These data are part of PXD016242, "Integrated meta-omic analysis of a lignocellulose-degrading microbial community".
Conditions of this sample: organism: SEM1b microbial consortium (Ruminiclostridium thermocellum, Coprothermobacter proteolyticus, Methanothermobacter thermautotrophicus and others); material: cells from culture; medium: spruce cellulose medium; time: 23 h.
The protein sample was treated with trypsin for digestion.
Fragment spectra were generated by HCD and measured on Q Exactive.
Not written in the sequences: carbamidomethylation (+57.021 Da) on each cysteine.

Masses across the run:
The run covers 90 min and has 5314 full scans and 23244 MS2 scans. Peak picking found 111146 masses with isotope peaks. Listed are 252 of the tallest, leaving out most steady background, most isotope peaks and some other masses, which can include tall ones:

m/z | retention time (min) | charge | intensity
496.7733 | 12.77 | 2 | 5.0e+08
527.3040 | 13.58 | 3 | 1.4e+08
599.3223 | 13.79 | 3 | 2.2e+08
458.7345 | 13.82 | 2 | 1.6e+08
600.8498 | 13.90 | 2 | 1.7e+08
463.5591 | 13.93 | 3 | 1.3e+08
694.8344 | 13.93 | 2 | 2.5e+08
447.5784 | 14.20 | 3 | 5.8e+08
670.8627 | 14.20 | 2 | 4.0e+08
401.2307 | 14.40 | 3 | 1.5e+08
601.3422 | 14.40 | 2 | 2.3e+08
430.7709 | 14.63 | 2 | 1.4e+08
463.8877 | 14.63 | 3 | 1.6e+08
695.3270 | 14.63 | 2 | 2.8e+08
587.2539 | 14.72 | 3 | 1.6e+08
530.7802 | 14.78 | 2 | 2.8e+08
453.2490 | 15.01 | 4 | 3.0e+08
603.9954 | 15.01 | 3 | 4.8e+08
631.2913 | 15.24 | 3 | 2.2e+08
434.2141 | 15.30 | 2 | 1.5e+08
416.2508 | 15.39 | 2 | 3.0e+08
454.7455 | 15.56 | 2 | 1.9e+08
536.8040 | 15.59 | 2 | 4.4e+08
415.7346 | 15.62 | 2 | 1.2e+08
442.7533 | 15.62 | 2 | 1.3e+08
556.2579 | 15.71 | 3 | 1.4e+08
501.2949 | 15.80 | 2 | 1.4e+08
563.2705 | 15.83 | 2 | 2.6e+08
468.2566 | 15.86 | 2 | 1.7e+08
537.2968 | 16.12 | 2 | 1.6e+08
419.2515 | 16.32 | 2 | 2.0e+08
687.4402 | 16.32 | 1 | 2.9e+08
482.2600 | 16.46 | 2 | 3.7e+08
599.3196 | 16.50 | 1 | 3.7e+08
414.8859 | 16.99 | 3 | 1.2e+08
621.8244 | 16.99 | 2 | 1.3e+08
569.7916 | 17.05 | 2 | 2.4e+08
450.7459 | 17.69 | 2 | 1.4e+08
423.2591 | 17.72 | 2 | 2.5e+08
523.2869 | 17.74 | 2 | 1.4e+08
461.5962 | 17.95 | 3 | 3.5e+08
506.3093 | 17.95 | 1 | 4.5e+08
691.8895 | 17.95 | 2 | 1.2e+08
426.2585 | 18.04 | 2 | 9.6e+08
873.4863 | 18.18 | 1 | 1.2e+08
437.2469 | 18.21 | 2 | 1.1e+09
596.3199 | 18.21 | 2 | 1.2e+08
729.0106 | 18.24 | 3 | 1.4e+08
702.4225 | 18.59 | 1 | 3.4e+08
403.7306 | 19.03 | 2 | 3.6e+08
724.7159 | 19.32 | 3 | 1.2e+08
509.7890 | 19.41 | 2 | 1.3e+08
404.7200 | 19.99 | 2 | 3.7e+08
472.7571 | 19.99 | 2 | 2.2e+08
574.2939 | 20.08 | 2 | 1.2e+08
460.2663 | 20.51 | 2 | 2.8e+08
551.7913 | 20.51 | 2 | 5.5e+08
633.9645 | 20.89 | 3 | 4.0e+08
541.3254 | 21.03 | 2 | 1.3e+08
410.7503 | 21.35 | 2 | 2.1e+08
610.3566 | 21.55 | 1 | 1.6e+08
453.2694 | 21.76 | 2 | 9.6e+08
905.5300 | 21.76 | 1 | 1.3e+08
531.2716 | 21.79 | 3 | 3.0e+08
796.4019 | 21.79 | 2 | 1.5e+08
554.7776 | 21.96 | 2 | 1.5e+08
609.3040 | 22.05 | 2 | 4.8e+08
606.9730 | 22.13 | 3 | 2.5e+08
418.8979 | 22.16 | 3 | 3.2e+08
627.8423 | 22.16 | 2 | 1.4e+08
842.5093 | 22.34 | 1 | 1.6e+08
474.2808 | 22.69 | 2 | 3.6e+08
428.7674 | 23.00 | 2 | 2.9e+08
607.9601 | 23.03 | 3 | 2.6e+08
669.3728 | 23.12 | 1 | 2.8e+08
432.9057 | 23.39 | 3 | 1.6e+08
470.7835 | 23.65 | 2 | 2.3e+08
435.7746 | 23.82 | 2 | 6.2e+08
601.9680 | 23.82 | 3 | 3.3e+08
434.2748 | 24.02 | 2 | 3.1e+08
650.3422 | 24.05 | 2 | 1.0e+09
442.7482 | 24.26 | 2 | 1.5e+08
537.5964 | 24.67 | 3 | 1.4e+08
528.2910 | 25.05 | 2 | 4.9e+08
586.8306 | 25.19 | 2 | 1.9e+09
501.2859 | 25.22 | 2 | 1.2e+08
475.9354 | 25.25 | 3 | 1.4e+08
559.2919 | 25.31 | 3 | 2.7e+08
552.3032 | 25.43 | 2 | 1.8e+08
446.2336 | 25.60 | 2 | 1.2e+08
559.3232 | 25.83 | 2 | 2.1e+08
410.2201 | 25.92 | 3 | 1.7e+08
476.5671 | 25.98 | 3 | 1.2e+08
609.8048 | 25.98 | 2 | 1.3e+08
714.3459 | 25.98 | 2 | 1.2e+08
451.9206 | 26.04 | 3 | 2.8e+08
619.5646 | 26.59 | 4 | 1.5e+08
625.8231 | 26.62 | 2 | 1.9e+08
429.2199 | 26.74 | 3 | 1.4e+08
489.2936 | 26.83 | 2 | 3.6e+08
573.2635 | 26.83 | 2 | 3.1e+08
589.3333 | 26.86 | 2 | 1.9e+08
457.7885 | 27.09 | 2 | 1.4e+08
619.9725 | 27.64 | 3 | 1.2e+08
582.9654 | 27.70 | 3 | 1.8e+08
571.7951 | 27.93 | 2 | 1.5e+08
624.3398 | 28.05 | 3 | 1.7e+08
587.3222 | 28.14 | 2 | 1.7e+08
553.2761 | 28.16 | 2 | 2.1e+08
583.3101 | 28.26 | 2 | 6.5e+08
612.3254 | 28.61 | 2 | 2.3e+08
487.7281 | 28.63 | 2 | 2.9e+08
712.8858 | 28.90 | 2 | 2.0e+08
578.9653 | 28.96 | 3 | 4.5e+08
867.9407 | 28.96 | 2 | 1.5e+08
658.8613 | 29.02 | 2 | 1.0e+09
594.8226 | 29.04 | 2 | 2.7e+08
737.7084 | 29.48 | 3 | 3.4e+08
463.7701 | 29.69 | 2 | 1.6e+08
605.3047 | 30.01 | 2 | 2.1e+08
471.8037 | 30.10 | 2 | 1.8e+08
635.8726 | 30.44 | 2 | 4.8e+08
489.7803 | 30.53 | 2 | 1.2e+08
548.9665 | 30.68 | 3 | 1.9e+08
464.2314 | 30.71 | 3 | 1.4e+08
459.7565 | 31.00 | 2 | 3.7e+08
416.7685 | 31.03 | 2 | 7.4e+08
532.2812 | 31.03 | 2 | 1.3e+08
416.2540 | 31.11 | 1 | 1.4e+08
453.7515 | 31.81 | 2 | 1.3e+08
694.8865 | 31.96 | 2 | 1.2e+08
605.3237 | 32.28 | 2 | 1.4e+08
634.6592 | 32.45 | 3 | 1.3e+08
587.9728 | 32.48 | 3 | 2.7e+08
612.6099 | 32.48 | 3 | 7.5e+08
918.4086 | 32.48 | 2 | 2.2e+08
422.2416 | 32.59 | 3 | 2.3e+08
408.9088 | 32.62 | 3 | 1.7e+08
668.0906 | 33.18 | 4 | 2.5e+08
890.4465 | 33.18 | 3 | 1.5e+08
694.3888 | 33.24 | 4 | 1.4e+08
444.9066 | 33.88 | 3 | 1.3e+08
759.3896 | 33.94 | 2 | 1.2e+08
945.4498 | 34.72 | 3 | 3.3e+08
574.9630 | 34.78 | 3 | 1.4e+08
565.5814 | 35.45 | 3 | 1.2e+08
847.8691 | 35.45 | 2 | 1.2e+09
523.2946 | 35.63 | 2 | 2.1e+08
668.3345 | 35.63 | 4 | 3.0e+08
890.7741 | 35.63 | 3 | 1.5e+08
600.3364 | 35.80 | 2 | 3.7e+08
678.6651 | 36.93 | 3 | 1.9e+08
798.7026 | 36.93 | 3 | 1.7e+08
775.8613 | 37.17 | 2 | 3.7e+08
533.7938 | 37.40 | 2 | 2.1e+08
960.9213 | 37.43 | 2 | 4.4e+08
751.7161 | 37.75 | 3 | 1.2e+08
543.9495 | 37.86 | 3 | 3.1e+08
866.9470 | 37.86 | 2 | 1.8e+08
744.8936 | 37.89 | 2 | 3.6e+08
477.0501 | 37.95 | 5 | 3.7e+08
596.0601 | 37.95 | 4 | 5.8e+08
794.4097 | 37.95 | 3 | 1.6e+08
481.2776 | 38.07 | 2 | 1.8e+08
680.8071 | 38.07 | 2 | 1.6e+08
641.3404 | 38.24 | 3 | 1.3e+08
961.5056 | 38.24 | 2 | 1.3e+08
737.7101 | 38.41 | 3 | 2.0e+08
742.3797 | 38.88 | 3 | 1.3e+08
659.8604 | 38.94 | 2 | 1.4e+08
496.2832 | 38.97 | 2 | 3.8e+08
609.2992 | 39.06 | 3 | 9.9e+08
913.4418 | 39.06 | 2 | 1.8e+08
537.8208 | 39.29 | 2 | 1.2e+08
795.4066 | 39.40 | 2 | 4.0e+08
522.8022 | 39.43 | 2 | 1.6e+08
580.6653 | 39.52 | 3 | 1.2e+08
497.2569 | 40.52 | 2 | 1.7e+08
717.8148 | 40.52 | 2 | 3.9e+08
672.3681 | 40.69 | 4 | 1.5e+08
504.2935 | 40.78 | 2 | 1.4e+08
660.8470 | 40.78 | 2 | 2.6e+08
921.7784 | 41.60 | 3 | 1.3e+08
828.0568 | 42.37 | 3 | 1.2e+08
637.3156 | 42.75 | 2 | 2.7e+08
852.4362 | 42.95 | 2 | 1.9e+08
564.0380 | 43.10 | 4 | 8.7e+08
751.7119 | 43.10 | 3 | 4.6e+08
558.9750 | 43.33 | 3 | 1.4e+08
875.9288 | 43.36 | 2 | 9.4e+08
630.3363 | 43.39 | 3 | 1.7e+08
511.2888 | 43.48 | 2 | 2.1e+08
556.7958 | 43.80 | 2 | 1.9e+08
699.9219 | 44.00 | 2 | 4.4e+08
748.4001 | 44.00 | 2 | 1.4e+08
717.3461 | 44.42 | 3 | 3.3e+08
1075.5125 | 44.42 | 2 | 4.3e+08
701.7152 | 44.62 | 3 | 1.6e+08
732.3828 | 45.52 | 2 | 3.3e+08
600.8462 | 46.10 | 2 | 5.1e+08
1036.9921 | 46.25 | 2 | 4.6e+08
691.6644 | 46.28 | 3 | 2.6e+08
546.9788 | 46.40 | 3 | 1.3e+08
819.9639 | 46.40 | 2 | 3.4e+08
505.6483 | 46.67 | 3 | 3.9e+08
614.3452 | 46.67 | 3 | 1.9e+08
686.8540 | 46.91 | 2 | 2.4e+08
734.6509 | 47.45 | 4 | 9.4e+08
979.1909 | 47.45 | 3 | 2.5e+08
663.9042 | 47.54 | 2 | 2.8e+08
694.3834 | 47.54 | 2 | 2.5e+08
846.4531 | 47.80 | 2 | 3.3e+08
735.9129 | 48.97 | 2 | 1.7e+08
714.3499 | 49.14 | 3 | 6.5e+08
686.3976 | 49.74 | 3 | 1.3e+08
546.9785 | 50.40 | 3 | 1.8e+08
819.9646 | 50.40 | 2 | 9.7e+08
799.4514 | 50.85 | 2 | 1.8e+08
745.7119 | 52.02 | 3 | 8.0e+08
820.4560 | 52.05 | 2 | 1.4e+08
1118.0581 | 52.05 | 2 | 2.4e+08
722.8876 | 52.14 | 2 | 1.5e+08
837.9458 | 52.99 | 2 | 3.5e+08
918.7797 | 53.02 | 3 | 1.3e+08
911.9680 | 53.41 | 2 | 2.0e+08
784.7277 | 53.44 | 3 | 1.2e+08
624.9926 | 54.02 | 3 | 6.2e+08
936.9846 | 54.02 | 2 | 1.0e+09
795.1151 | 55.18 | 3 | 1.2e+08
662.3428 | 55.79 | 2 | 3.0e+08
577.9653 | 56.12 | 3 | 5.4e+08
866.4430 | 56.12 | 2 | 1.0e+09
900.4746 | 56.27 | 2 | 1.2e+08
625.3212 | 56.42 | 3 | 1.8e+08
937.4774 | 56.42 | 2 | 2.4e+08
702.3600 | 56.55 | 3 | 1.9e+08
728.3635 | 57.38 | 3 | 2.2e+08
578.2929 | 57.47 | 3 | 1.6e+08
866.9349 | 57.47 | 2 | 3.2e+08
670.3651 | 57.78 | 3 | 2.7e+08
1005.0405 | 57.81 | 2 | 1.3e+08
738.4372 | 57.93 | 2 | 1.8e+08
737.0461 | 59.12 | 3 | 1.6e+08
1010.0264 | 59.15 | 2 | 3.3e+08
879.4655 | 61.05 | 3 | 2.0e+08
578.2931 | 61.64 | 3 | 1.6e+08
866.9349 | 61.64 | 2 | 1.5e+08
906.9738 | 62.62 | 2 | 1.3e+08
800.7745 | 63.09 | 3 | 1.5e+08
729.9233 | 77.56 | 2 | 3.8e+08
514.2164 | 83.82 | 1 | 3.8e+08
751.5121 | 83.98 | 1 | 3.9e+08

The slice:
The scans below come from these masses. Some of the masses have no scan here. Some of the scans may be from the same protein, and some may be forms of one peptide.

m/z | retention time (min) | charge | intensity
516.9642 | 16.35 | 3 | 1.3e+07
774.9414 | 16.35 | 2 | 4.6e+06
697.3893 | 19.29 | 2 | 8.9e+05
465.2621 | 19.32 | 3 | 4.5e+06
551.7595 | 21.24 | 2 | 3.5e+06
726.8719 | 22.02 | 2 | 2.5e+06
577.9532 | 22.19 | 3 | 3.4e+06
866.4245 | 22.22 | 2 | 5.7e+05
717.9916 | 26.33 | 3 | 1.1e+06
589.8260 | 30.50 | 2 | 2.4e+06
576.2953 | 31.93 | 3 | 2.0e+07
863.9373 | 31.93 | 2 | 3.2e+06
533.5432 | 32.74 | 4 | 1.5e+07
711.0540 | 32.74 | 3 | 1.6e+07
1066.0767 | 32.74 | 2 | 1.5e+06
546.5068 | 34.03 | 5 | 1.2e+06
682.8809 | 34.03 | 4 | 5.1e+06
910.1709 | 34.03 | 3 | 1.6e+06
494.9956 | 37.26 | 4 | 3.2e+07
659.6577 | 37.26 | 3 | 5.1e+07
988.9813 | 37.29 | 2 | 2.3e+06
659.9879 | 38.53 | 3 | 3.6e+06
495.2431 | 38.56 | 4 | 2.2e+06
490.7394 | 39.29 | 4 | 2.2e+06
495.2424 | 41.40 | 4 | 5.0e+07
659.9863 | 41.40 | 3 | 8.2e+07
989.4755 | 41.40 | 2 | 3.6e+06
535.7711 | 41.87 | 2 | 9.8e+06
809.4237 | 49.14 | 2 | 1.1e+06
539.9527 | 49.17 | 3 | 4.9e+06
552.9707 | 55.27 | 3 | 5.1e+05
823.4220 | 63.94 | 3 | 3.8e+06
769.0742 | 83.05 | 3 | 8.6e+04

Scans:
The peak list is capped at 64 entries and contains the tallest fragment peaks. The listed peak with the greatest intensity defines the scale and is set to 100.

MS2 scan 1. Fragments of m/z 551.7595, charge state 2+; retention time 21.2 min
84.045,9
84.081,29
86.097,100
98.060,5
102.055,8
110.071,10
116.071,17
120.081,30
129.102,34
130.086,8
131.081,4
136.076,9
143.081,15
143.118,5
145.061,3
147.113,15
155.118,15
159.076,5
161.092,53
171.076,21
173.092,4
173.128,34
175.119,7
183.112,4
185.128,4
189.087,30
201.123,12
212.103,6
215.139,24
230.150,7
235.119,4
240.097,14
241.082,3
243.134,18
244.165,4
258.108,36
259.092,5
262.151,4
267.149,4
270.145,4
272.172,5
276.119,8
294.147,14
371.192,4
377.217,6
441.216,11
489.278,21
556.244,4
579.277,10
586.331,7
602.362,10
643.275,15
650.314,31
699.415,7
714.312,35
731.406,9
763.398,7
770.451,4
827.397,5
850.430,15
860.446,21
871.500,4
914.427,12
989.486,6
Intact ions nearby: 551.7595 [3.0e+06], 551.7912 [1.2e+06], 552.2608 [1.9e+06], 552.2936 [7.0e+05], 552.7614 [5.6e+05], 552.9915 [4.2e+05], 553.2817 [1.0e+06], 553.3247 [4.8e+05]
Fragment ions:
147.11,y1 +K
294.15,y2 +M(+15.99)
441.22,y3 +F
556.24,y4 +D
643.28,y5 +S
714.31,y6 +A
827.40,y7 +I
914.43,y8 +S
189.09,b2 +TS
276.12,b3 +S
129.10,y1-18
130.09,y1-17
230.15,y2-64
377.22,y3-64
579.28,y5-64
650.31,y6-64
763.40,y7-64
850.43,y8-64
171.08,b2-18
258.11,b3-18
371.19,b4-18
161.09,a2
131.08,AS-28 internal
159.08,AS internal
173.13,SI-28 internal
183.11,SI-18 internal
185.13,IA internal
201.12,SI internal
84.08,immonium K-17
86.10,immonium L/I
120.08,immonium F
Best hit: TSSIASDFM(+15.99)K
Chance of being right: 0.99
Other contenders: n/a
Source protein: Amidohydrolase (Cthe_2073, A3DH51, Acetivibrio thermocellus)
Probable co-eluting peptide: IEEEIGAVSR, 2+, precursor 551.79. Ions: y1 175.12, b2 243.13, y2 262.15, y5 489.28, y6 602.36, y7 731.41, y8 860.45, y9 989.49

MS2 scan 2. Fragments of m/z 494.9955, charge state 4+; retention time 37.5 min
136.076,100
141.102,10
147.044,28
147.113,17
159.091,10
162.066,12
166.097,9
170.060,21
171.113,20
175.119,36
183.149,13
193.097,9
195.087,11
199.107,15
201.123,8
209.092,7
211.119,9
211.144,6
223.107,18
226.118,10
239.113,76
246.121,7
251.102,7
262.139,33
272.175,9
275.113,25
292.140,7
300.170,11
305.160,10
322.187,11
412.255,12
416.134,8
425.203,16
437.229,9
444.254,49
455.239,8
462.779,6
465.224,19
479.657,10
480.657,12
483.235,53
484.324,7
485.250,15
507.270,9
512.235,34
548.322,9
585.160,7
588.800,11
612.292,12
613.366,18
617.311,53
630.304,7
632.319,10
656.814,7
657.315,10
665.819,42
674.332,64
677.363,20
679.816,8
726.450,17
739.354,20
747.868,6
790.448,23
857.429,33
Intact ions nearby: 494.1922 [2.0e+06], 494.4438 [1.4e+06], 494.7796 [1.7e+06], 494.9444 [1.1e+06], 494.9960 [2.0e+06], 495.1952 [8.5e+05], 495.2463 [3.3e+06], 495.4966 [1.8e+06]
Fragment ions:
175.12,y1 +R
322.19,y2 +F
485.25,y3 +Y
632.32,y4 +F
857.43,y6 +PQ
507.27,y7^2 +R
588.80,y8^2 +Y
617.31,y9^2 +G
674.33,y10^2 +N
747.87,y11^2 +F
239.11,b2 +HT
483.24,b4 +PF
630.30,b5 +F
305.16,y2-17
665.82,y10-17^2
739.35,y11-17^2
465.22,b4-18
612.29,b5-18
211.12,a2
455.24,a4
171.11,TP-28 internal
199.11,TP internal
226.12,PQ internal
136.08,immonium Y
Best hit: HTPFFNGYRPQFYFR
Chance of being right: 0.99
Other contenders: n/a
Source protein: Elongation factor Tu (tuf, A0A1H3D2Z4, Tepidimicrobium xylanilyticum)

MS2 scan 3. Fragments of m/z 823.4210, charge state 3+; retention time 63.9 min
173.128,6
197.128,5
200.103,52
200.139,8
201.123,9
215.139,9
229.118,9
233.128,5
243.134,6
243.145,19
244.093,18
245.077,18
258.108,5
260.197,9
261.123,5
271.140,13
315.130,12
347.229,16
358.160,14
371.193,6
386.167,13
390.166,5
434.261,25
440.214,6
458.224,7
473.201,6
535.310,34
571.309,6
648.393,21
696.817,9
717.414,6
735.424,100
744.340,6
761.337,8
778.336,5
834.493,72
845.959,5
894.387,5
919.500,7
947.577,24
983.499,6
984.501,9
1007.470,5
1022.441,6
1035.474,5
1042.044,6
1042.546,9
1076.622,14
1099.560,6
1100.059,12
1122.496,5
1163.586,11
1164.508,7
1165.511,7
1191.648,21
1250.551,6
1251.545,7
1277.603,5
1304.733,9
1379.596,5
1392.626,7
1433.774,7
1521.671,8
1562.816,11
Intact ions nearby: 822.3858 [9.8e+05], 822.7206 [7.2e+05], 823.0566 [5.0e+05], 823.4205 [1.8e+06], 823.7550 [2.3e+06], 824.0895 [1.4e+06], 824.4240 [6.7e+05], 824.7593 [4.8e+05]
Fragment ions: -
Best hit: none found

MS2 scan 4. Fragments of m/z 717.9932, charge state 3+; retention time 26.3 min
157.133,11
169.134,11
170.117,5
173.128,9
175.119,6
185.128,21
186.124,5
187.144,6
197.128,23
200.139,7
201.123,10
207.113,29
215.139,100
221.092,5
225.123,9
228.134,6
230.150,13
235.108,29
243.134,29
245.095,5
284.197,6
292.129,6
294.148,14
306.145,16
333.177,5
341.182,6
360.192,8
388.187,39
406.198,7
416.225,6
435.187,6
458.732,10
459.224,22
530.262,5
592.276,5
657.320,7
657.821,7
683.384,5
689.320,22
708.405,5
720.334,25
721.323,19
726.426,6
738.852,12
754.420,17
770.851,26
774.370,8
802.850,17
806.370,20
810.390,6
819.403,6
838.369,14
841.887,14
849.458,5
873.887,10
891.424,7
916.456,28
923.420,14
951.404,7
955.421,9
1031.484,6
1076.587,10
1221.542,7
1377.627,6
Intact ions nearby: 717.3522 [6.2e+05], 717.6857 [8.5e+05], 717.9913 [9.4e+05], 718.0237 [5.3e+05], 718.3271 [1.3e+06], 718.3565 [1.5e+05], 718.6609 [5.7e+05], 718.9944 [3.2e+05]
Fragment ions:
294.15,y2 +M(+15.99)K
721.32,y12^2
802.85,y13^2 +Y
838.37,y14^2 +A
873.89,y15^2 +A
955.42,y16^2 +Y
243.13,b2 +EI
406.20,b3 +Y
230.15,y2-64
1221.54,y10-64
1377.63,y12-64
689.32,y12-64^2
770.85,y13-64^2
806.37,y14-64^2
841.89,y15-64^2
923.42,y16-64^2
225.12,b2-18
388.19,b3-18
459.22,b4-18
530.26,b5-18
215.14,a2
292.13,AYG internal
306.15,YAA internal
435.19,YGVD internal
Best hit: EIYAAYGVDTDRVM(+15.99)EEM(+15.99)K
Chance of being right: 0.90
Other contenders: n/a
Source protein: L-rhamnose isomerase (rhaA, L7VQ35, Thermoclostridium stercorarium)

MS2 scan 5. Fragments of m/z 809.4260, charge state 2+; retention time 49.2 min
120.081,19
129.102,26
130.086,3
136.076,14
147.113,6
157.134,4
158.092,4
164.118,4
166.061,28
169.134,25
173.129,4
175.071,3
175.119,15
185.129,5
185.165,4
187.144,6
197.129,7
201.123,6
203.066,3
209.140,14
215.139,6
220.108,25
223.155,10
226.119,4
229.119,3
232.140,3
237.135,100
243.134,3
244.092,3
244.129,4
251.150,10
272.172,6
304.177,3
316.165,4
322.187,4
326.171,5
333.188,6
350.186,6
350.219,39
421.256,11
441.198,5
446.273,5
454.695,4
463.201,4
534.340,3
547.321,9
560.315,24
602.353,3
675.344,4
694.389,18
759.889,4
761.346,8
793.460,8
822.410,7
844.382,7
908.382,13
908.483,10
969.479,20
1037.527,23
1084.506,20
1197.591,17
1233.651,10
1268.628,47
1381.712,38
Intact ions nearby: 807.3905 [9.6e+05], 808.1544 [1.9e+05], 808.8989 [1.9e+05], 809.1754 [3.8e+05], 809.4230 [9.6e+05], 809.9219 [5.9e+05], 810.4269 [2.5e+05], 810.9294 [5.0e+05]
Fragment ions:
175.12,y1 +R
560.32,y5
675.34,y6 +D
822.41,y7 +F
969.48,y8 +F
1084.51,y9 +D
1197.59,y10 +L
1268.63,y11 +A
1381.71,y12 +I
759.89,y13^2 +H
237.14,b2 +VH
350.22,b3 +I
421.26,b4 +A
534.34,b5 +L
158.09,y1-17
209.14,a2
157.13,IA-28 internal
173.13,SI-28 internal
185.13,IA internal
201.12,SI internal
223.16,HI-28 internal
229.12,LD internal
251.15,HI internal
322.19,HIA internal
120.08,immonium F
Best hit: VHIALDFFDASINR
Chance of being right: 0.99
Other contenders: n/a
Source protein: L-rhamnose isomerase (rhaA, L7VQ35, Thermoclostridium stercorarium)

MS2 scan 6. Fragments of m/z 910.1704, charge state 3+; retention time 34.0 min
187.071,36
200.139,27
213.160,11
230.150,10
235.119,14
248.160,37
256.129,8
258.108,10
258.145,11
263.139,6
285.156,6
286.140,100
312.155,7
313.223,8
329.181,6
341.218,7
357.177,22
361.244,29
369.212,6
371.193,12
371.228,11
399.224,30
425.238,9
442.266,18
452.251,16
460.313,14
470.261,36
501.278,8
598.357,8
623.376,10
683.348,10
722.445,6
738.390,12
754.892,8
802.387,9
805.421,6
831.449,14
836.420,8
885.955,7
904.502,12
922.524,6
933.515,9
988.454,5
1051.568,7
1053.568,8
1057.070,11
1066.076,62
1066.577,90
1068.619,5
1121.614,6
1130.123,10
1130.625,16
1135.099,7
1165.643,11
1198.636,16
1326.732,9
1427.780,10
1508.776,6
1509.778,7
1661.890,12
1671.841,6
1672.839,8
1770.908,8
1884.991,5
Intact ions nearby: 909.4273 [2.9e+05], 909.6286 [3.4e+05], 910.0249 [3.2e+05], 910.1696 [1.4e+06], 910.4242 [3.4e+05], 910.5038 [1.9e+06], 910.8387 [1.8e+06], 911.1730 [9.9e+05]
Fragment ions:
248.16,y2 +TK
361.24,y3 +L
460.31,y4 +V
623.38,y5 +Y
722.45,y6 +V
922.52,y8 +AE
1051.57,y9 +E
1198.64,y10 +F
1326.73,y11 +K
1427.78,y12 +T
1661.89,y14 +PH
831.45,y14^2
1066.08,y19^2
1130.12,y20^2 +K
1165.64,y21^2 +A
187.07,b2 +GQ(+0.98)
286.14,b3 +V
399.22,b4 +L
470.26,b5 +A
598.36,b6 +K
1053.57,b20^2
1135.10,b21^2 +Y
230.15,y2-18
1057.07,y19-18^2
1121.61,y20-17^2
452.25,b5-18
258.15,a3
371.23,a4
442.27,a5
904.50,p-17^3
200.14,AK internal
213.16,VL internal
235.12,PH internal
256.13,PGT internal
263.14,VY internal
313.22,LAK internal
369.21,PGTI internal
1066.58,y19^2 13C
1130.63,y20^2 13C
Best hit: GQ(+0.98)VLAKPGTITPHTKFEAEVYVLTK
Chance of being right: 0.98
Other contenders: n/a
Source protein: Elongation factor Tu (tuf, A0A1H3D2Z4, Tepidimicrobium xylanilyticum)

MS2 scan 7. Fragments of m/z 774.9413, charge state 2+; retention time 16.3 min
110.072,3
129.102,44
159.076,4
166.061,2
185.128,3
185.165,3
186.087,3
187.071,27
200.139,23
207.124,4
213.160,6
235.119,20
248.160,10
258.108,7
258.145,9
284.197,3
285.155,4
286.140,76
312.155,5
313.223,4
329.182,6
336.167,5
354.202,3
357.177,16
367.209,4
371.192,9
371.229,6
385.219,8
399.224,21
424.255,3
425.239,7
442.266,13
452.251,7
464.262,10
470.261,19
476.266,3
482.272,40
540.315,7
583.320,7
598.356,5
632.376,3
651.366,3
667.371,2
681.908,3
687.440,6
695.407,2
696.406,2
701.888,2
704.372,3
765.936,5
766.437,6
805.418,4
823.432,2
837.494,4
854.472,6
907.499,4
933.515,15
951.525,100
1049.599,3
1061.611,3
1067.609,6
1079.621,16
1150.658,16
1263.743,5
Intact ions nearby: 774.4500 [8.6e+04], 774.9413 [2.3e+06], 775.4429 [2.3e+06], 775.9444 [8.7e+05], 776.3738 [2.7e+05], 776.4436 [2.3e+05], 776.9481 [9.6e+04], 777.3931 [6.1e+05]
Compared with scan 6, the neutral mass is about 1179.62 Da lighter. Shared peaks include scan 6's b2, b3, b4, b5, b6 and y2. Moved by the same mass, divided by the ion's charge: that scan's y14 to 482.27 (y4 here), y19^2 to 476.27 (y9^2 here), y20^2 to 540.32 (y10^2 here).
Fragment ions:
248.16,y2 +TK
385.22,y3 +H
482.27,y4 +P
583.32,y5 +T
696.41,y6 +I
854.47,y8 +GT
951.53,y9 +P
476.27,y9^2
1079.62,y10 +K
540.32,y10^2
1150.66,y11 +A
1263.74,y12 +L
632.38,y12^2
681.91,y13^2 +V
187.07,b2 +GQ(+0.98)
286.14,b3 +V
399.22,b4 +L
470.26,b5 +A
598.36,b6 +K
695.41,b7 +P
1067.61,b11
651.37,b13^2 +PH
701.89,b14^2 +T
129.10,y1-18
367.21,y3-18
464.26,y4-18
933.52,y9-18
1061.61,y10-18
452.25,b5-18
1049.60,b11-18
159.08,a2
258.15,a3
371.23,a4
442.27,a5
765.94,p-18^2
185.13,LA internal
185.17,VL-28 internal
200.14,AK internal
207.12,PH-28 internal
213.16,VL internal
235.12,PH internal
284.20,VLA internal
313.22,LAK internal
336.17,TPH internal
110.07,immonium H
766.44,p-18^2 13C
Best hit: GQ(+0.98)VLAKPGTITPHTK
Chance of being right: 0.98
Other contenders: n/a
Source protein: Elongation factor Tu (tuf, A0A1H3D2Z4, Tepidimicrobium xylanilyticum)

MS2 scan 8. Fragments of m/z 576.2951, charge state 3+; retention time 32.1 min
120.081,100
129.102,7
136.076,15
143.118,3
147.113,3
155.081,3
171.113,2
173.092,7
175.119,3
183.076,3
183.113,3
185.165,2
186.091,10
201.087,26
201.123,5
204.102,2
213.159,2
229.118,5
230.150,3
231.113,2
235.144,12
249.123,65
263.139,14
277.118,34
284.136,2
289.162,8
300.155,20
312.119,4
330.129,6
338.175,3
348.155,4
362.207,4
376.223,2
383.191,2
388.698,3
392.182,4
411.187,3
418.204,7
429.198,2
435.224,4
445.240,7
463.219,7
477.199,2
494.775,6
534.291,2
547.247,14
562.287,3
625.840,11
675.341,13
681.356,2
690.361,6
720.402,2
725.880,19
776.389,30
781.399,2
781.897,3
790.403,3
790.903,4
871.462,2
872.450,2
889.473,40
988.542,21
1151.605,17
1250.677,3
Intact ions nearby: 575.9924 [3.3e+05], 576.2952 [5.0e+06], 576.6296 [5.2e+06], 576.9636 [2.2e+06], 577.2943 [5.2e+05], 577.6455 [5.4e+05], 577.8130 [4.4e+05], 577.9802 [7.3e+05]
Fragment ions:
175.12,y1 +R
289.16,y3 +GG
418.20,y4 +E
547.25,y5 +E
675.34,y6 +K
338.18,y6^2
776.39,y7 +T
388.70,y7^2
889.47,y8 +L
445.24,y8^2
988.54,y9 +V
494.78,y9^2
1151.61,y10 +Y
1250.68,y11 +V
625.84,y11^2
690.36,y12^2 +E
725.88,y13^2 +A
790.40,y14^2 +E
277.12,b2 +FE
348.16,b3 +A
477.20,b4 +E
871.46,y8-18
872.45,y8-17
681.36,y12-18^2
781.40,y14-18^2
249.12,a2
173.09,EA-28 internal
183.08,EA-18 internal
185.17,VL-28 internal
201.09,EA internal
201.12,EV-28 internal
213.16,VL internal
229.12,EV internal
230.15,TK internal
235.14,VY-28 internal
263.14,VY internal
300.16,AEV internal
312.12,EAE-18 internal
330.13,EAE internal
362.21,VYV internal
376.22,YVL internal
392.18,EVY internal
429.20,EAEV internal
463.22,AEVY internal
120.08,immonium F
136.08,immonium Y
781.90,y14-18^2 13C
790.90,y14^2 13C
Best hit: FEAEVYVLTKEEGGR
Chance of being right: 0.99
Other contenders: n/a
Source protein: Elongation factor Tu (tuf, A0A1H3D2Z4, Tepidimicrobium xylanilyticum)

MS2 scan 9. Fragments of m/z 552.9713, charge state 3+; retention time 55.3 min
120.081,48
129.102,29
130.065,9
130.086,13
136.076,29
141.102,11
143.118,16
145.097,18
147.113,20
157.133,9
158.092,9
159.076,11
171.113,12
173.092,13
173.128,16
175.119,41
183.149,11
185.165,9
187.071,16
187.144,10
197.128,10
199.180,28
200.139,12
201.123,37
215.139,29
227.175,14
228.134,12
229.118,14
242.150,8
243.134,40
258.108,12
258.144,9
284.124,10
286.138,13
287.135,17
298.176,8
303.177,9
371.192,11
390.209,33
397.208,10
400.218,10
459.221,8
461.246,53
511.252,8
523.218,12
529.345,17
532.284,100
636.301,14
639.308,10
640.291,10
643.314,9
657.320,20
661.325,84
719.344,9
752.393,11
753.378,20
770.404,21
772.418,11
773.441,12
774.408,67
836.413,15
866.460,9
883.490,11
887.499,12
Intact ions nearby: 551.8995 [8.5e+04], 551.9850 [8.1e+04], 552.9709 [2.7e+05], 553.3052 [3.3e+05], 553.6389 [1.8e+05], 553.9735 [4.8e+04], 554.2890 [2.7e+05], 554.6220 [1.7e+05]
Fragment ions:
175.12,y1 +R
303.18,y2 +Q
390.21,y3 +S
461.25,y4 +A
532.28,y5 +A
661.33,y6 +E
774.41,y7 +L
887.50,y8 +I
173.09,b2 +TA
287.14,b3 +N
400.22,b4 +L
657.32,b6 +QE
770.40,b7 +L
883.49,b8 +I
158.09,y1-17
643.31,y6-18
511.25,b5-17
639.31,b6-18
640.29,b6-17
752.39,b7-18
753.38,b7-17
866.46,b8-17
145.10,a2
159.08,AS internal
199.18,LI-28 internal
200.14,NL-28 internal
215.14,EL-28 internal
227.18,LI internal
228.13,NL internal
242.15,LQ internal
243.13,EL internal
258.11,QE internal
371.19,LQE internal
Best hit: TANLQELILEAASQR
Chance of being right: 0.99
Other contenders: n/a
Source protein: Phosphoenolpyruvate carboxylase (ppcA, A0A842YQN1, Methanothermobacter thermautotrophicus)

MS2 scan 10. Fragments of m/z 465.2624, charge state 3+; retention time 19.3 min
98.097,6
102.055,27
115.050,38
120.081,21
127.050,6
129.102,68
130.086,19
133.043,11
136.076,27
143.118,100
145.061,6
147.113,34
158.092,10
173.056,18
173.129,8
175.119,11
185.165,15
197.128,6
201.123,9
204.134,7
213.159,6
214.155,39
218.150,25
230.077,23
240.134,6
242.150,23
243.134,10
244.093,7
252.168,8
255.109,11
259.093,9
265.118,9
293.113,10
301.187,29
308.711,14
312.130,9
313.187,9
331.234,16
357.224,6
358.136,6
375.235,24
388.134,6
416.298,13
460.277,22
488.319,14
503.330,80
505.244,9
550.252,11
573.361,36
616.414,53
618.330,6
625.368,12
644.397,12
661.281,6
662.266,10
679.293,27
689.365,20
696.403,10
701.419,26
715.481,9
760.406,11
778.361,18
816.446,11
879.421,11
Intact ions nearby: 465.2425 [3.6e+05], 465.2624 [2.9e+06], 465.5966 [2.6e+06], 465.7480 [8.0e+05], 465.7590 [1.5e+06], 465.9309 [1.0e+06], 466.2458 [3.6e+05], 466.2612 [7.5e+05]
Fragment ions:
147.11,y1 +K
416.30,y3 +LR
503.33,y4 +S
252.17,y4^2
616.41,y5 +L
308.71,y5^2
715.48,y6 +V
550.25,b4
679.29,b5 +E
778.36,b6 +V
129.10,y1-18
130.09,y1-17
661.28,b5-18
662.27,b5-17
357.22,SLR internal
388.13,EEE internal
102.06,immonium E
136.08,immonium Y
Best hit: KYEEEVLSLRK
Chance of being right: 0.99
Other contenders: n/a
Source protein: L-rhamnose isomerase (rhaA, L7VQ35, Thermoclostridium stercorarium)
Probable co-eluting peptide: GGEGGLELAK, 2+, precursor 465.75. Ions: b2 115.05, y2 218.15, b3 244.09, y3 331.23, b5 358.14, y4 460.28, y5 573.36, y8 816.45

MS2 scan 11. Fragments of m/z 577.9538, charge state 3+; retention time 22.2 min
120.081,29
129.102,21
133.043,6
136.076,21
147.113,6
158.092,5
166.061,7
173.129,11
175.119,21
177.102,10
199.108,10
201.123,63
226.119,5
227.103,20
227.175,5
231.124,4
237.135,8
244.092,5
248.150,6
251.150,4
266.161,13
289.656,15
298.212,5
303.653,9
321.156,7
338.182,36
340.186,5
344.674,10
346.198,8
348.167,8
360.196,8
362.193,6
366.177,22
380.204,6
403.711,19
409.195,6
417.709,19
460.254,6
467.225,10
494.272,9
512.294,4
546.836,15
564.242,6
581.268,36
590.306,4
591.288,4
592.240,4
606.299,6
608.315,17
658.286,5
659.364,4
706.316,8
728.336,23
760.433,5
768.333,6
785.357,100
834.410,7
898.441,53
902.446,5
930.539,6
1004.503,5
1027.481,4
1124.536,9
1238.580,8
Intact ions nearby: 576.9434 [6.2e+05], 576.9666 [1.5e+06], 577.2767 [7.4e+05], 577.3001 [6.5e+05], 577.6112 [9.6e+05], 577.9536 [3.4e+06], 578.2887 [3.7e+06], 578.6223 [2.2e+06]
Fragment ions:
175.12,y1 +R
338.18,y2 +Y
467.23,y3 +E
581.27,y4 +N
728.34,y5 +F
785.36,y6 +G
898.44,y7 +L
1027.48,y8 +E
1124.54,y9 +P
1238.58,y10 +N
366.18,b3 +DIH
494.27,b4 +K
608.32,b5 +N
834.41,b7 +PE
417.71,b7^2
158.09,y1-17
321.16,y2-17
564.24,y4-17
768.33,y6-17
348.17,b3-18
590.31,b5-18
591.29,b5-17
344.67,b6-17^2
409.20,b7-17^2
201.12,a2
199.11,PE-28 internal
227.10,PE internal
244.09,NE internal
251.15,IH internal
266.16,HK internal
340.19,PEL internal
380.20,HKN internal
120.08,immonium F
136.08,immonium Y
Best hit: DIHKNPELGFNEYR
Chance of being right: 0.99
Other contenders: n/a
Source protein: Amidohydrolase (Cthe_2073, A3DH51, Acetivibrio thermocellus)

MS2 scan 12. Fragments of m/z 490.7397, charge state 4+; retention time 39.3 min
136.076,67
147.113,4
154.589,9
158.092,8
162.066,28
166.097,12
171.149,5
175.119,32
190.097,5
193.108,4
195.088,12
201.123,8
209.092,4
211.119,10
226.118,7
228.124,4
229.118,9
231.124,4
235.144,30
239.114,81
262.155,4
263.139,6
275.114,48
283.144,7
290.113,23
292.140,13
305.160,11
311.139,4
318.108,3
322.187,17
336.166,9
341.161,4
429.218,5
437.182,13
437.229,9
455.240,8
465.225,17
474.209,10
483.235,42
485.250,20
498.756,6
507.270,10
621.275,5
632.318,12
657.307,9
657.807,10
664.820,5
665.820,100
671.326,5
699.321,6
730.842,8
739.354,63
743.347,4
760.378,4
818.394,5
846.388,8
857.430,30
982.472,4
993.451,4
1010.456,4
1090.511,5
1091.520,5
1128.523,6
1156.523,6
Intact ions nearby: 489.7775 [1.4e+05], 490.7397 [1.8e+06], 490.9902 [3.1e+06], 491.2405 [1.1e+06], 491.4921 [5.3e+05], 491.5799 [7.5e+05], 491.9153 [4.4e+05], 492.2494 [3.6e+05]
Fragment ions: -
Best hit: no reliable match

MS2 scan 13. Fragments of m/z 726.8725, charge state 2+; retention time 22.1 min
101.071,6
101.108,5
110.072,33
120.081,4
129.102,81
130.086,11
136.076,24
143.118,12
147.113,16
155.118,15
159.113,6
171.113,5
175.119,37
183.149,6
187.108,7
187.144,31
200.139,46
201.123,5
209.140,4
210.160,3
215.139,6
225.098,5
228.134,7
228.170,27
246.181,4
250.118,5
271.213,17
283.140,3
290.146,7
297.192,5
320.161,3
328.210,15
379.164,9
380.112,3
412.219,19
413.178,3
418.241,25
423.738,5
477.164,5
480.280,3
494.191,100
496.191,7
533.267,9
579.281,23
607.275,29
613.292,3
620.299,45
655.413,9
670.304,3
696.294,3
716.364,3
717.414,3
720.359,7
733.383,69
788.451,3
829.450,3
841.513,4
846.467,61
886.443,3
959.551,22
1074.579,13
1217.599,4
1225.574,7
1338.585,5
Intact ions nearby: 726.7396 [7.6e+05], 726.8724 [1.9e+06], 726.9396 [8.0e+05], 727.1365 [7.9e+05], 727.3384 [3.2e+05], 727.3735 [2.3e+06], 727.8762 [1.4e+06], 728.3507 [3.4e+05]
Fragment ions: -
Best hit: no confident match

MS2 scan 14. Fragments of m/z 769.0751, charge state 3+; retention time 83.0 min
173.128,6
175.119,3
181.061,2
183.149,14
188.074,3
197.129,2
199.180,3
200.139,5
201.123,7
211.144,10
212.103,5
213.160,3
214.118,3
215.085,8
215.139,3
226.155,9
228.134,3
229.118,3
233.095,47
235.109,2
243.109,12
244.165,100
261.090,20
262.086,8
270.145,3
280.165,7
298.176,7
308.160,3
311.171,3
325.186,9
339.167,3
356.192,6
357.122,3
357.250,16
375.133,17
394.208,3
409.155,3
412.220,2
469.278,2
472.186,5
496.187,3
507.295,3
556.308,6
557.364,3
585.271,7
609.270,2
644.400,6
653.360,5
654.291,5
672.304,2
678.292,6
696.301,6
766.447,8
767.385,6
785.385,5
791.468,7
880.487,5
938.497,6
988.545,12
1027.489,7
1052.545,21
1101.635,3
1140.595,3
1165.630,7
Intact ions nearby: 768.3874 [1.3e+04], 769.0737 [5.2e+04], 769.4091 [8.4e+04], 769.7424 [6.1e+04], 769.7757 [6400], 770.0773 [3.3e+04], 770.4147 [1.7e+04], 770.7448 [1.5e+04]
Fragment ions:
244.17,y2 +PK
357.25,y3 +I
557.36,y5 +SI
644.40,y6 +S
791.47,y7 +F
938.50,y8 +M(+15.99)
1052.55,y9 +N
1165.63,y10 +I
375.13,b3 +CVN(+0.98)
472.19,b4 +P
585.27,b5 +I
672.30,b6 +S
785.39,b7 +I
1027.49,b10 +GAN
226.16,y2-18
988.55,y9-64
1101.64,y10-64
357.12,b3-18
654.29,b6-18
173.13,IS-28 internal
183.15,PI-28 internal
200.14,NI-28 internal
201.12,IS internal
211.14,PI internal
228.13,NI internal
235.11,FS internal
243.11,GAN internal
262.09,NM(+15.99) internal
280.17,PIS-18 internal
298.18,PIS internal
356.19,IGAN internal
409.16,NM(+15.99)F internal
496.19,NM(+15.99)FS internal
Best hit: CVN(+0.98)PISIGANIINM(+15.99)FSSIIPK
Chance of being right: 0.50
Other contenders: n/a
Source protein: Amidohydrolase (Cthe_2073, A3DH51, Acetivibrio thermocellus), if the peptide is right

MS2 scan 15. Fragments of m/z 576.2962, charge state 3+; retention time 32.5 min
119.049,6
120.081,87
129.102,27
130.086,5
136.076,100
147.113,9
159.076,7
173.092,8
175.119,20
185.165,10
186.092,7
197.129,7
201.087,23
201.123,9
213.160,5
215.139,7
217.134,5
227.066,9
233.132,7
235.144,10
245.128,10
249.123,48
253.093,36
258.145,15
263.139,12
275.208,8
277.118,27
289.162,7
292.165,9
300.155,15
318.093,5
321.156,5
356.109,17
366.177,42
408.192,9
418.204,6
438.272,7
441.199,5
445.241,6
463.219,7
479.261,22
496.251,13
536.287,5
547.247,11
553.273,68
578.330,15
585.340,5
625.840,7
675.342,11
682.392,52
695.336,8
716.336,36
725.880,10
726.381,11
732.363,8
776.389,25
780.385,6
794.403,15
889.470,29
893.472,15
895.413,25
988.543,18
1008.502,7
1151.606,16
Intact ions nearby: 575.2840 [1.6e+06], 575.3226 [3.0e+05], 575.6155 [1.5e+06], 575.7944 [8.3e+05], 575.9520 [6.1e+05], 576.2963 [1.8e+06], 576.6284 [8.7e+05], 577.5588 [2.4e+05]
Same precursor as scan 8 and at about the same time. The peaks in common include scan 8's y6, y7, y8, y8^2, y9, y10, y11^2 and y13^2.
Fragment ions:
175.12,y1 +R
289.16,y3 +GG
418.20,y4 +E
547.25,y5 +E
675.34,y6 +K
776.39,y7 +T
889.47,y8 +L
445.24,y8^2
988.54,y9 +V
1151.61,y10 +Y
625.84,y11^2 +V
725.88,y13^2 +AE
277.12,b2 +FE
249.12,a2
300.16,AEV internal
463.22,AEVY internal
120.08,immonium F
136.08,immonium Y
726.38,y13^2 13C
Best hit: FEAEVYVLTKEEGGR
Chance of being right: 0.99
Other contenders: n/a
Source protein: Elongation factor Tu (tuf, A0A1H3D2Z4, Tepidimicrobium xylanilyticum)

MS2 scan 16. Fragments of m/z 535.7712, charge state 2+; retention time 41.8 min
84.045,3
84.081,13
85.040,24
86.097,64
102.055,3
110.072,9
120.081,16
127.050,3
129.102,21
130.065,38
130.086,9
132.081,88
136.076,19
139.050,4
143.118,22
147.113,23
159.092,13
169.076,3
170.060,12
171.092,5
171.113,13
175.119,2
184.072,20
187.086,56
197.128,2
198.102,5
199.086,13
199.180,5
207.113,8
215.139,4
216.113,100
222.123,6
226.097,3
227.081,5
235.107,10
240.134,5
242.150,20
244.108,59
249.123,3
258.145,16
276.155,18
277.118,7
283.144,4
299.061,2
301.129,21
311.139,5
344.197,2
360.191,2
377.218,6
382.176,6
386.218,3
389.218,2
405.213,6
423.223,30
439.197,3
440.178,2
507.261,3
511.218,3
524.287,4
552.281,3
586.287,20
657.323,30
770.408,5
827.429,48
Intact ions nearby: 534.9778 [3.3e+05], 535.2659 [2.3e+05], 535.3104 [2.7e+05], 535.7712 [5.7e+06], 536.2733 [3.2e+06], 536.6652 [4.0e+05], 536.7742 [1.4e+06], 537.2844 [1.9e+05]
Fragment ions:
147.11,y1 +K
276.16,y2 +E
423.22,y3 +F
586.29,y4 +Y
657.32,y5 +A
770.41,y6 +I
827.43,y7 +G
507.26,y8^2 +W
244.11,b2 +GW
301.13,b3 +G
129.10,y1-18
130.09,y1-17
258.15,y2-18
405.21,y3-18
226.10,b2-18
216.11,a2
143.12,GI-28 internal
171.11,GI internal
207.11,AY-28 internal
235.11,AY internal
242.15,GIA internal
249.12,FE-28 internal
277.12,FE internal
283.14,YF-28 internal
311.14,YF internal
382.18,AYF internal
440.18,YFE internal
511.22,AYFE internal
84.05,immonium E-18
84.08,immonium K-17
86.10,immonium L/I
102.06,immonium E
120.08,immonium F
136.08,immonium Y
159.09,immonium W
Best hit: GWGIAYFEK
Chance of being right: 0.99
Other contenders: n/a
Source protein: Uroporphyrinogen decarboxylase (URO-D) domain-containing protein (TEPIRE1_0323, F4LTG1, Tepidanaerobacter acetatoxydans)

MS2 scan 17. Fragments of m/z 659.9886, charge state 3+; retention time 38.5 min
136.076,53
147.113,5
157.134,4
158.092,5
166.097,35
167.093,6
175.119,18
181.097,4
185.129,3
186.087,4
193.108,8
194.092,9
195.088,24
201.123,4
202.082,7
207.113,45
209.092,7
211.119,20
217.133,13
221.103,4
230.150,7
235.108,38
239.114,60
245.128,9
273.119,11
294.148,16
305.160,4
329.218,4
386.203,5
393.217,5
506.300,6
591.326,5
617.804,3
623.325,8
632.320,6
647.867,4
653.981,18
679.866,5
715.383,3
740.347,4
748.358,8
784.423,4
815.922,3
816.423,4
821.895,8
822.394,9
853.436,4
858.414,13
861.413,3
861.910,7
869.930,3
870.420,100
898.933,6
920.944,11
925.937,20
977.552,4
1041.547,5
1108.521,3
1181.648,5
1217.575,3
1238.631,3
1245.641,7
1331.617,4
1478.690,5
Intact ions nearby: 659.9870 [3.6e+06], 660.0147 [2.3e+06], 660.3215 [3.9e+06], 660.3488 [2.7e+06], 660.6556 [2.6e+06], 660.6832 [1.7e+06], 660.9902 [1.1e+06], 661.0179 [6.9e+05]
Relative to scan 2, this peptide measures about 0.99 Da heavier. Recurring here: that scan's b2, y1 and y4. Moved by the same mass, divided by the ion's charge: scan 2's y6 to 858.41, y9^2 to 617.80, y11^2 to 748.36.
Fragment ions:
175.12,y1 +R
632.32,y4 +FYF
858.41,y6 +PQ(+0.98)
617.80,y9^2 +GYR
748.36,y11^2 +FN
821.90,y12^2 +F
870.42,y13^2 +P
920.94,y14^2 +T
239.11,b2 +HT
1217.58,b10
158.09,y1-17
305.16,y2-17
1331.62,y10-17
1478.69,y11-17
861.91,y13-17^2
221.10,b2-18
211.12,a2
653.98,p-18^3
217.13,PF-28 internal
245.13,PF internal
136.08,immonium Y
822.39,y12^2 13C
Best hit: HTPFFNGYRPQ(+0.98)FYFR
Chance of being right: 0.85
Other contenders: n/a
Source protein: Elongation factor Tu (tuf, A0A1H3D2Z4, Tepidimicrobium xylanilyticum)

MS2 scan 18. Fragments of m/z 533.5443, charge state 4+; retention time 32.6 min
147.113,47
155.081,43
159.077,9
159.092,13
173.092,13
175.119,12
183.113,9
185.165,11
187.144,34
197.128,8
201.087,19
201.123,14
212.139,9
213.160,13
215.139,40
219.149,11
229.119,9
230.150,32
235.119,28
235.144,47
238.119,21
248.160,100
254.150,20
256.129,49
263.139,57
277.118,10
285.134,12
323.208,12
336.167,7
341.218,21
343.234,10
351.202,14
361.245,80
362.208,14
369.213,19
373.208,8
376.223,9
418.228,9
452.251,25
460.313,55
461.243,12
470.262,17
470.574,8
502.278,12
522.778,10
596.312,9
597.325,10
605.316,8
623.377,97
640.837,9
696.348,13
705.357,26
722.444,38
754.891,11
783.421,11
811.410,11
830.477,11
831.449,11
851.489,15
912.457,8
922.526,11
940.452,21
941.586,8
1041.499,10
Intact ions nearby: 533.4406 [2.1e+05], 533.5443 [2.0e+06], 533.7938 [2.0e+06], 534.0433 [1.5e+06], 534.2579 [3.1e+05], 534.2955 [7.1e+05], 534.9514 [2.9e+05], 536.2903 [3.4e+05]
Compared with scan 6, the neutral mass is about 597.34 Da lighter. The peaks in common include scan 6's y2, y3, y4, y5, y6, y8 and y14^2. Moved by the same mass, divided by the ion's charge: that scan's b20^2 to 754.89 (b14^2 here).
Fragment ions:
147.11,y1 +K
248.16,y2 +T
361.25,y3 +L
460.31,y4 +V
623.38,y5 +Y
722.44,y6 +V
851.49,y7 +E
922.53,y8 +A
831.45,y14^2
155.08,b2 +PG
256.13,b3 +T
369.21,b4 +I
470.26,b5 +T
605.32,b11^2
640.84,b12^2 +A
705.36,b13^2 +E
470.57,b13^3
754.89,b14^2 +V
230.15,y2-18
343.23,y3-18
238.12,b3-18
351.20,b4-18
452.25,b5-18
596.31,b11-18^2
696.35,b13-18^2
341.22,a4
159.08,GT internal
173.09,EA-28 internal
185.17,VL-28 internal
187.14,TI-28 internal
197.13,TI-18 internal
201.09,EA internal
201.12,EV-28 internal
213.16,VL internal
215.14,TI internal
229.12,EV internal
235.12,PH internal
235.14,VY-28 internal
263.14,VY internal
277.12,FE internal
336.17,TPH internal
362.21,VYV internal
373.21,GTIT internal
376.22,YVL internal
Best hit: PGTITPHTKFEAEVYVLTK
Chance of being right: 0.99
Other contenders: n/a
Source protein: Elongation factor Tu (tuf, A0A1H3D2Z4, Tepidimicrobium xylanilyticum)

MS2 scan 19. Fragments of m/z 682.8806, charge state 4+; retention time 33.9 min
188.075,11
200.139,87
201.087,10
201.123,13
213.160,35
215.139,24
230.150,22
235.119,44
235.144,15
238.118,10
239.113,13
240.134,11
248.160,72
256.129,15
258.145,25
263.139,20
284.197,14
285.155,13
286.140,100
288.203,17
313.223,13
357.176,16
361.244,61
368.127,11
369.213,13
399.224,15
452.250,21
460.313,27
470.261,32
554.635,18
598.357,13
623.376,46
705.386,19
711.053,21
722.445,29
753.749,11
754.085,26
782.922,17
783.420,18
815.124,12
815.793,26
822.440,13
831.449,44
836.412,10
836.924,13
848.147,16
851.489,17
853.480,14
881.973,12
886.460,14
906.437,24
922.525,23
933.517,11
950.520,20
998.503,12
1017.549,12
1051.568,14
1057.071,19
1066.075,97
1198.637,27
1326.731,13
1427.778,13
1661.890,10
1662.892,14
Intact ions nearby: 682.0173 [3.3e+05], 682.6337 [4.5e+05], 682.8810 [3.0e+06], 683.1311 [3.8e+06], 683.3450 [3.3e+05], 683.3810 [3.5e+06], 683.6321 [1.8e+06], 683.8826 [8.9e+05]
The same neutral mass as scan 6, at another charge and at about the same time. The peaks in common include that scan's y8, y9, y10, y11, y12, y14, y14^2 and y19^2.
Fragment ions:
248.16,y2 +TK
361.24,y3 +L
460.31,y4 +V
623.38,y5 +Y
722.45,y6 +V
851.49,y7 +E
922.53,y8 +A
1051.57,y9 +E
1198.64,y10 +F
1326.73,y11 +K
1427.78,y12 +T
782.92,y13^2 +H
1661.89,y14 +P
831.45,y14^2
554.64,y14^3
881.97,y15^2 +T
1017.55,y18^2 +GTI
1066.08,y19^2 +P
711.05,y19^3
753.75,y20^3 +K
815.12,y22^3 +LA
848.15,y23^3 +V
286.14,b3 +GQ(+0.98)V
399.22,b4 +L
470.26,b5 +A
598.36,b6 +K
853.48,b9 +PGT
230.15,y2-18
705.39,y12-18^2
822.44,y14-18^2
1057.07,y19-18^2
452.25,b5-18
258.15,a3
200.14,AK internal
201.09,EA internal
213.16,VL internal
215.14,TI internal
235.12,PH internal
235.14,VY-28 internal
238.12,PGT-18 internal
239.11,HT internal
256.13,PGT internal
263.14,VY internal
284.20,VLA internal
313.22,LAK internal
369.21,PGTI internal
754.09,y20^3 13C
783.42,y13^2 13C
1662.89,y14 13C
Best hit: GQ(+0.98)VLAKPGTITPHTKFEAEVYVLTK
Chance of being right: 0.95
Other contenders: n/a
Source protein: Elongation factor Tu (tuf, A0A1H3D2Z4, Tepidimicrobium xylanilyticum)

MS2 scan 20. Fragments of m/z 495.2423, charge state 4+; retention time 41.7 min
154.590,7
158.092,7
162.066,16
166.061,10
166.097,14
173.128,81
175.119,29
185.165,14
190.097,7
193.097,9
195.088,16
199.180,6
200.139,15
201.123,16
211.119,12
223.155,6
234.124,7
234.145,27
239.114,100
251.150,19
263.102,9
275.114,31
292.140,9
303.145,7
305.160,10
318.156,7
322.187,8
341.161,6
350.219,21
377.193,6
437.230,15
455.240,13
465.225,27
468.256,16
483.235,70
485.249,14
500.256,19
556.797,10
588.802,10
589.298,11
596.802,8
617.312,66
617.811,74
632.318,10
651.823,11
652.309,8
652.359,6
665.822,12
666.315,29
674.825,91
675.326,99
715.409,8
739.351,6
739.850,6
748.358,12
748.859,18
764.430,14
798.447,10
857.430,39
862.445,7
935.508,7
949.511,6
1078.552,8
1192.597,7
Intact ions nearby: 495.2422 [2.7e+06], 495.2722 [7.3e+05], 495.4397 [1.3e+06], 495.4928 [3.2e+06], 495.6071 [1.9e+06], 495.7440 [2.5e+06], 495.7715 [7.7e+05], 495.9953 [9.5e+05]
Same neutral mass as scan 17, at another charge, but 3 min later. A modification may sit on another residue here, which would move the fragments between the two sites. Recurring here: scan 17's b2, y1, y4 and y11^2.
Fragment ions:
175.12,y1 +R
322.19,y2 +F
485.25,y3 +Y
632.32,y4 +F
857.43,y6 +PQ
588.80,y8^2 +YR
617.31,y9^2 +G
674.83,y10^2 +N(+0.98)
748.36,y11^2 +F
239.11,b2 +HT
483.24,b4 +PF
158.09,y1-17
305.16,y2-17
666.32,y10-17^2
739.85,y11-17^2
318.16,b3-18
465.23,b4-18
211.12,a2
455.24,a4
263.10,FN(+0.98) internal
377.19,GYR internal
589.30,y8^2 13C
617.81,y9^2 13C
675.33,y10^2 13C
748.86,y11^2 13C
Best hit: HTPFFN(+0.98)GYRPQFYFR
Chance of being right: 0.90
Other contenders: n/a
Source protein: Elongation factor Tu (tuf, A0A1H3D2Z4, Tepidimicrobium xylanilyticum)

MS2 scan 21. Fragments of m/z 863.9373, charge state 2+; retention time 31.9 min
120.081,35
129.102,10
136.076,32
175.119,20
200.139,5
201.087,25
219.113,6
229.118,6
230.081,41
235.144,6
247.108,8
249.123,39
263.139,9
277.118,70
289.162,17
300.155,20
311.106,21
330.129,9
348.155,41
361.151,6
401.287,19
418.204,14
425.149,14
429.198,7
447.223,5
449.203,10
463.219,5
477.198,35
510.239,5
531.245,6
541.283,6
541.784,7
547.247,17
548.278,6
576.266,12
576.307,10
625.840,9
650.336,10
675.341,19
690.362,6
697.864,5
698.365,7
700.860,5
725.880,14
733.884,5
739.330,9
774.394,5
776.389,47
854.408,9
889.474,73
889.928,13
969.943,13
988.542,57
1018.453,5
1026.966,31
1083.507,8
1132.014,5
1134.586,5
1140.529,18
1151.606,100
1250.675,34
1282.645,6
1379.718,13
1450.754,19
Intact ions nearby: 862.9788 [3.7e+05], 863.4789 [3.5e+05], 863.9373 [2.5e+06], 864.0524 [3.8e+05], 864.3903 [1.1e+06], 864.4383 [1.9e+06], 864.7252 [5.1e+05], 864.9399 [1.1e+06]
The same neutral mass as scan 8, at another charge and at about the same time. The peaks in common include that scan's y7, y8, y9, y10, y11, y11^2, y12^2 and y13^2.
Fragment ions:
175.12,y1 +R
289.16,y3 +GG
418.20,y4 +E
547.25,y5 +E
675.34,y6 +K
776.39,y7 +T
889.47,y8 +L
988.54,y9 +V
1151.61,y10 +Y
576.31,y10^2
1250.68,y11 +V
625.84,y11^2
1379.72,y12 +E
690.36,y12^2
1450.75,y13 +A
725.88,y13^2
277.12,b2 +FE
348.16,b3 +A
477.20,b4 +E
576.27,b5 +V
739.33,b6 +Y
1134.59,y10-17
249.12,a2
449.20,a4
201.09,EA internal
229.12,EV internal
235.14,VY-28 internal
263.14,VY internal
300.16,AEV internal
330.13,EAE internal
429.20,EAEV internal
463.22,AEVY internal
120.08,immonium F
136.08,immonium Y
Best hit: FEAEVYVLTKEEGGR
Chance of being right: 0.99
Other contenders: n/a
Source protein: Elongation factor Tu (tuf, A0A1H3D2Z4, Tepidimicrobium xylanilyticum)

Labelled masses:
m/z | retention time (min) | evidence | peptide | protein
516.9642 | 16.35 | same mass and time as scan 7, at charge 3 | GQ(+0.98)VLAKPGTITPHTK | tuf
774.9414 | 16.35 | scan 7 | GQ(+0.98)VLAKPGTITPHTK | tuf
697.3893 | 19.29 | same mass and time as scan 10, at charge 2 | KYEEEVLSLRK | rhaA
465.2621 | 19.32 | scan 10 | KYEEEVLSLRK | rhaA
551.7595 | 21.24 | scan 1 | TSSIASDFM(+15.99)K | Amidohydrolase (A3DH51)
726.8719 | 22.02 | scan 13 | unlabelled | -
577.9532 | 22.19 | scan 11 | DIHKNPELGFNEYR | Amidohydrolase (A3DH51)
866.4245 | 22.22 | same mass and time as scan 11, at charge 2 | DIHKNPELGFNEYR | Amidohydrolase (A3DH51)
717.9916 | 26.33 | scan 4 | EIYAAYGVDTDRVM(+15.99)EEM(+15.99)K | rhaA
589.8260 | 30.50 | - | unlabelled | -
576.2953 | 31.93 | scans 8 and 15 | FEAEVYVLTKEEGGR | tuf
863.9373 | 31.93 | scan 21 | FEAEVYVLTKEEGGR | tuf
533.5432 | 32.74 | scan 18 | PGTITPHTKFEAEVYVLTK | tuf
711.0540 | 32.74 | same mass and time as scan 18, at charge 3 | PGTITPHTKFEAEVYVLTK | tuf
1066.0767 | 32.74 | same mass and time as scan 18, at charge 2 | PGTITPHTKFEAEVYVLTK | tuf
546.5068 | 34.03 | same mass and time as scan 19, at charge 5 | GQ(+0.98)VLAKPGTITPHTKFEAEVYVLTK | tuf
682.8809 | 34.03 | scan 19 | GQ(+0.98)VLAKPGTITPHTKFEAEVYVLTK | tuf
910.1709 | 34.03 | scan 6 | GQ(+0.98)VLAKPGTITPHTKFEAEVYVLTK | tuf
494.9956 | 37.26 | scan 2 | HTPFFNGYRPQFYFR | tuf
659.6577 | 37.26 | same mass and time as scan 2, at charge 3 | HTPFFNGYRPQFYFR | tuf
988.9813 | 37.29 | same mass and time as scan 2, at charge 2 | HTPFFNGYRPQFYFR | tuf
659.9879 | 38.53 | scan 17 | HTPFFNGYRPQ(+0.98)FYFR | tuf
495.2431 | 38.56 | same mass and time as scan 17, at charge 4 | HTPFFNGYRPQ(+0.98)FYFR | tuf
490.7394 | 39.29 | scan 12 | unlabelled | -
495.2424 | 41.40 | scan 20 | HTPFFN(+0.98)GYRPQFYFR | tuf
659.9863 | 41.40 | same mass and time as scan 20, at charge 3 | HTPFFN(+0.98)GYRPQFYFR | tuf
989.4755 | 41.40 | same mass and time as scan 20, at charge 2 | HTPFFN(+0.98)GYRPQFYFR | tuf
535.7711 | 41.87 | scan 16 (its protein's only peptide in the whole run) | GWGIAYFEK | Uroporphyrinogen decarboxylase (URO-D) domain-containing protein (F4LTG1) (rests on one peptide)
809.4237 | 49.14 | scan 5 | VHIALDFFDASINR | rhaA
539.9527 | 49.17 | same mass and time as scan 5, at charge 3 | VHIALDFFDASINR | rhaA
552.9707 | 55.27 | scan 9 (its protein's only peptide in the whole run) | TANLQELILEAASQR | ppcA (rests on one peptide)
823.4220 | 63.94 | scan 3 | unlabelled | -
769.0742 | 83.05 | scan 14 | CVN(+0.98)PISIGANIINM(+15.99)FSSIIPK (uncertain) | Amidohydrolase (A3DH51), if the peptide is right

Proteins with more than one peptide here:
- Scans 1 and 11: 2 peptides of Amidohydrolase (Cthe_2073, A3DH51, Acetivibrio thermocellus). These scans cover residues 23-46 of its 393 residues. Scan 14 may belong here too.
- Scans 2, 6, 7, 8, 15, 17, 18, 19, 20 and 21: 5 peptides of Elongation factor Tu (tuf, A0A1H3D2Z4, Tepidimicrobium xylanilyticum). These scans cover residues 293-337 of its 397 residues.
- Scans 4, 5 and 10: 3 peptides of L-rhamnose isomerase (rhaA, L7VQ35, Thermoclostridium stercorarium). These scans cover residues 18-35, 327-340 and 415-425 of its 425 residues.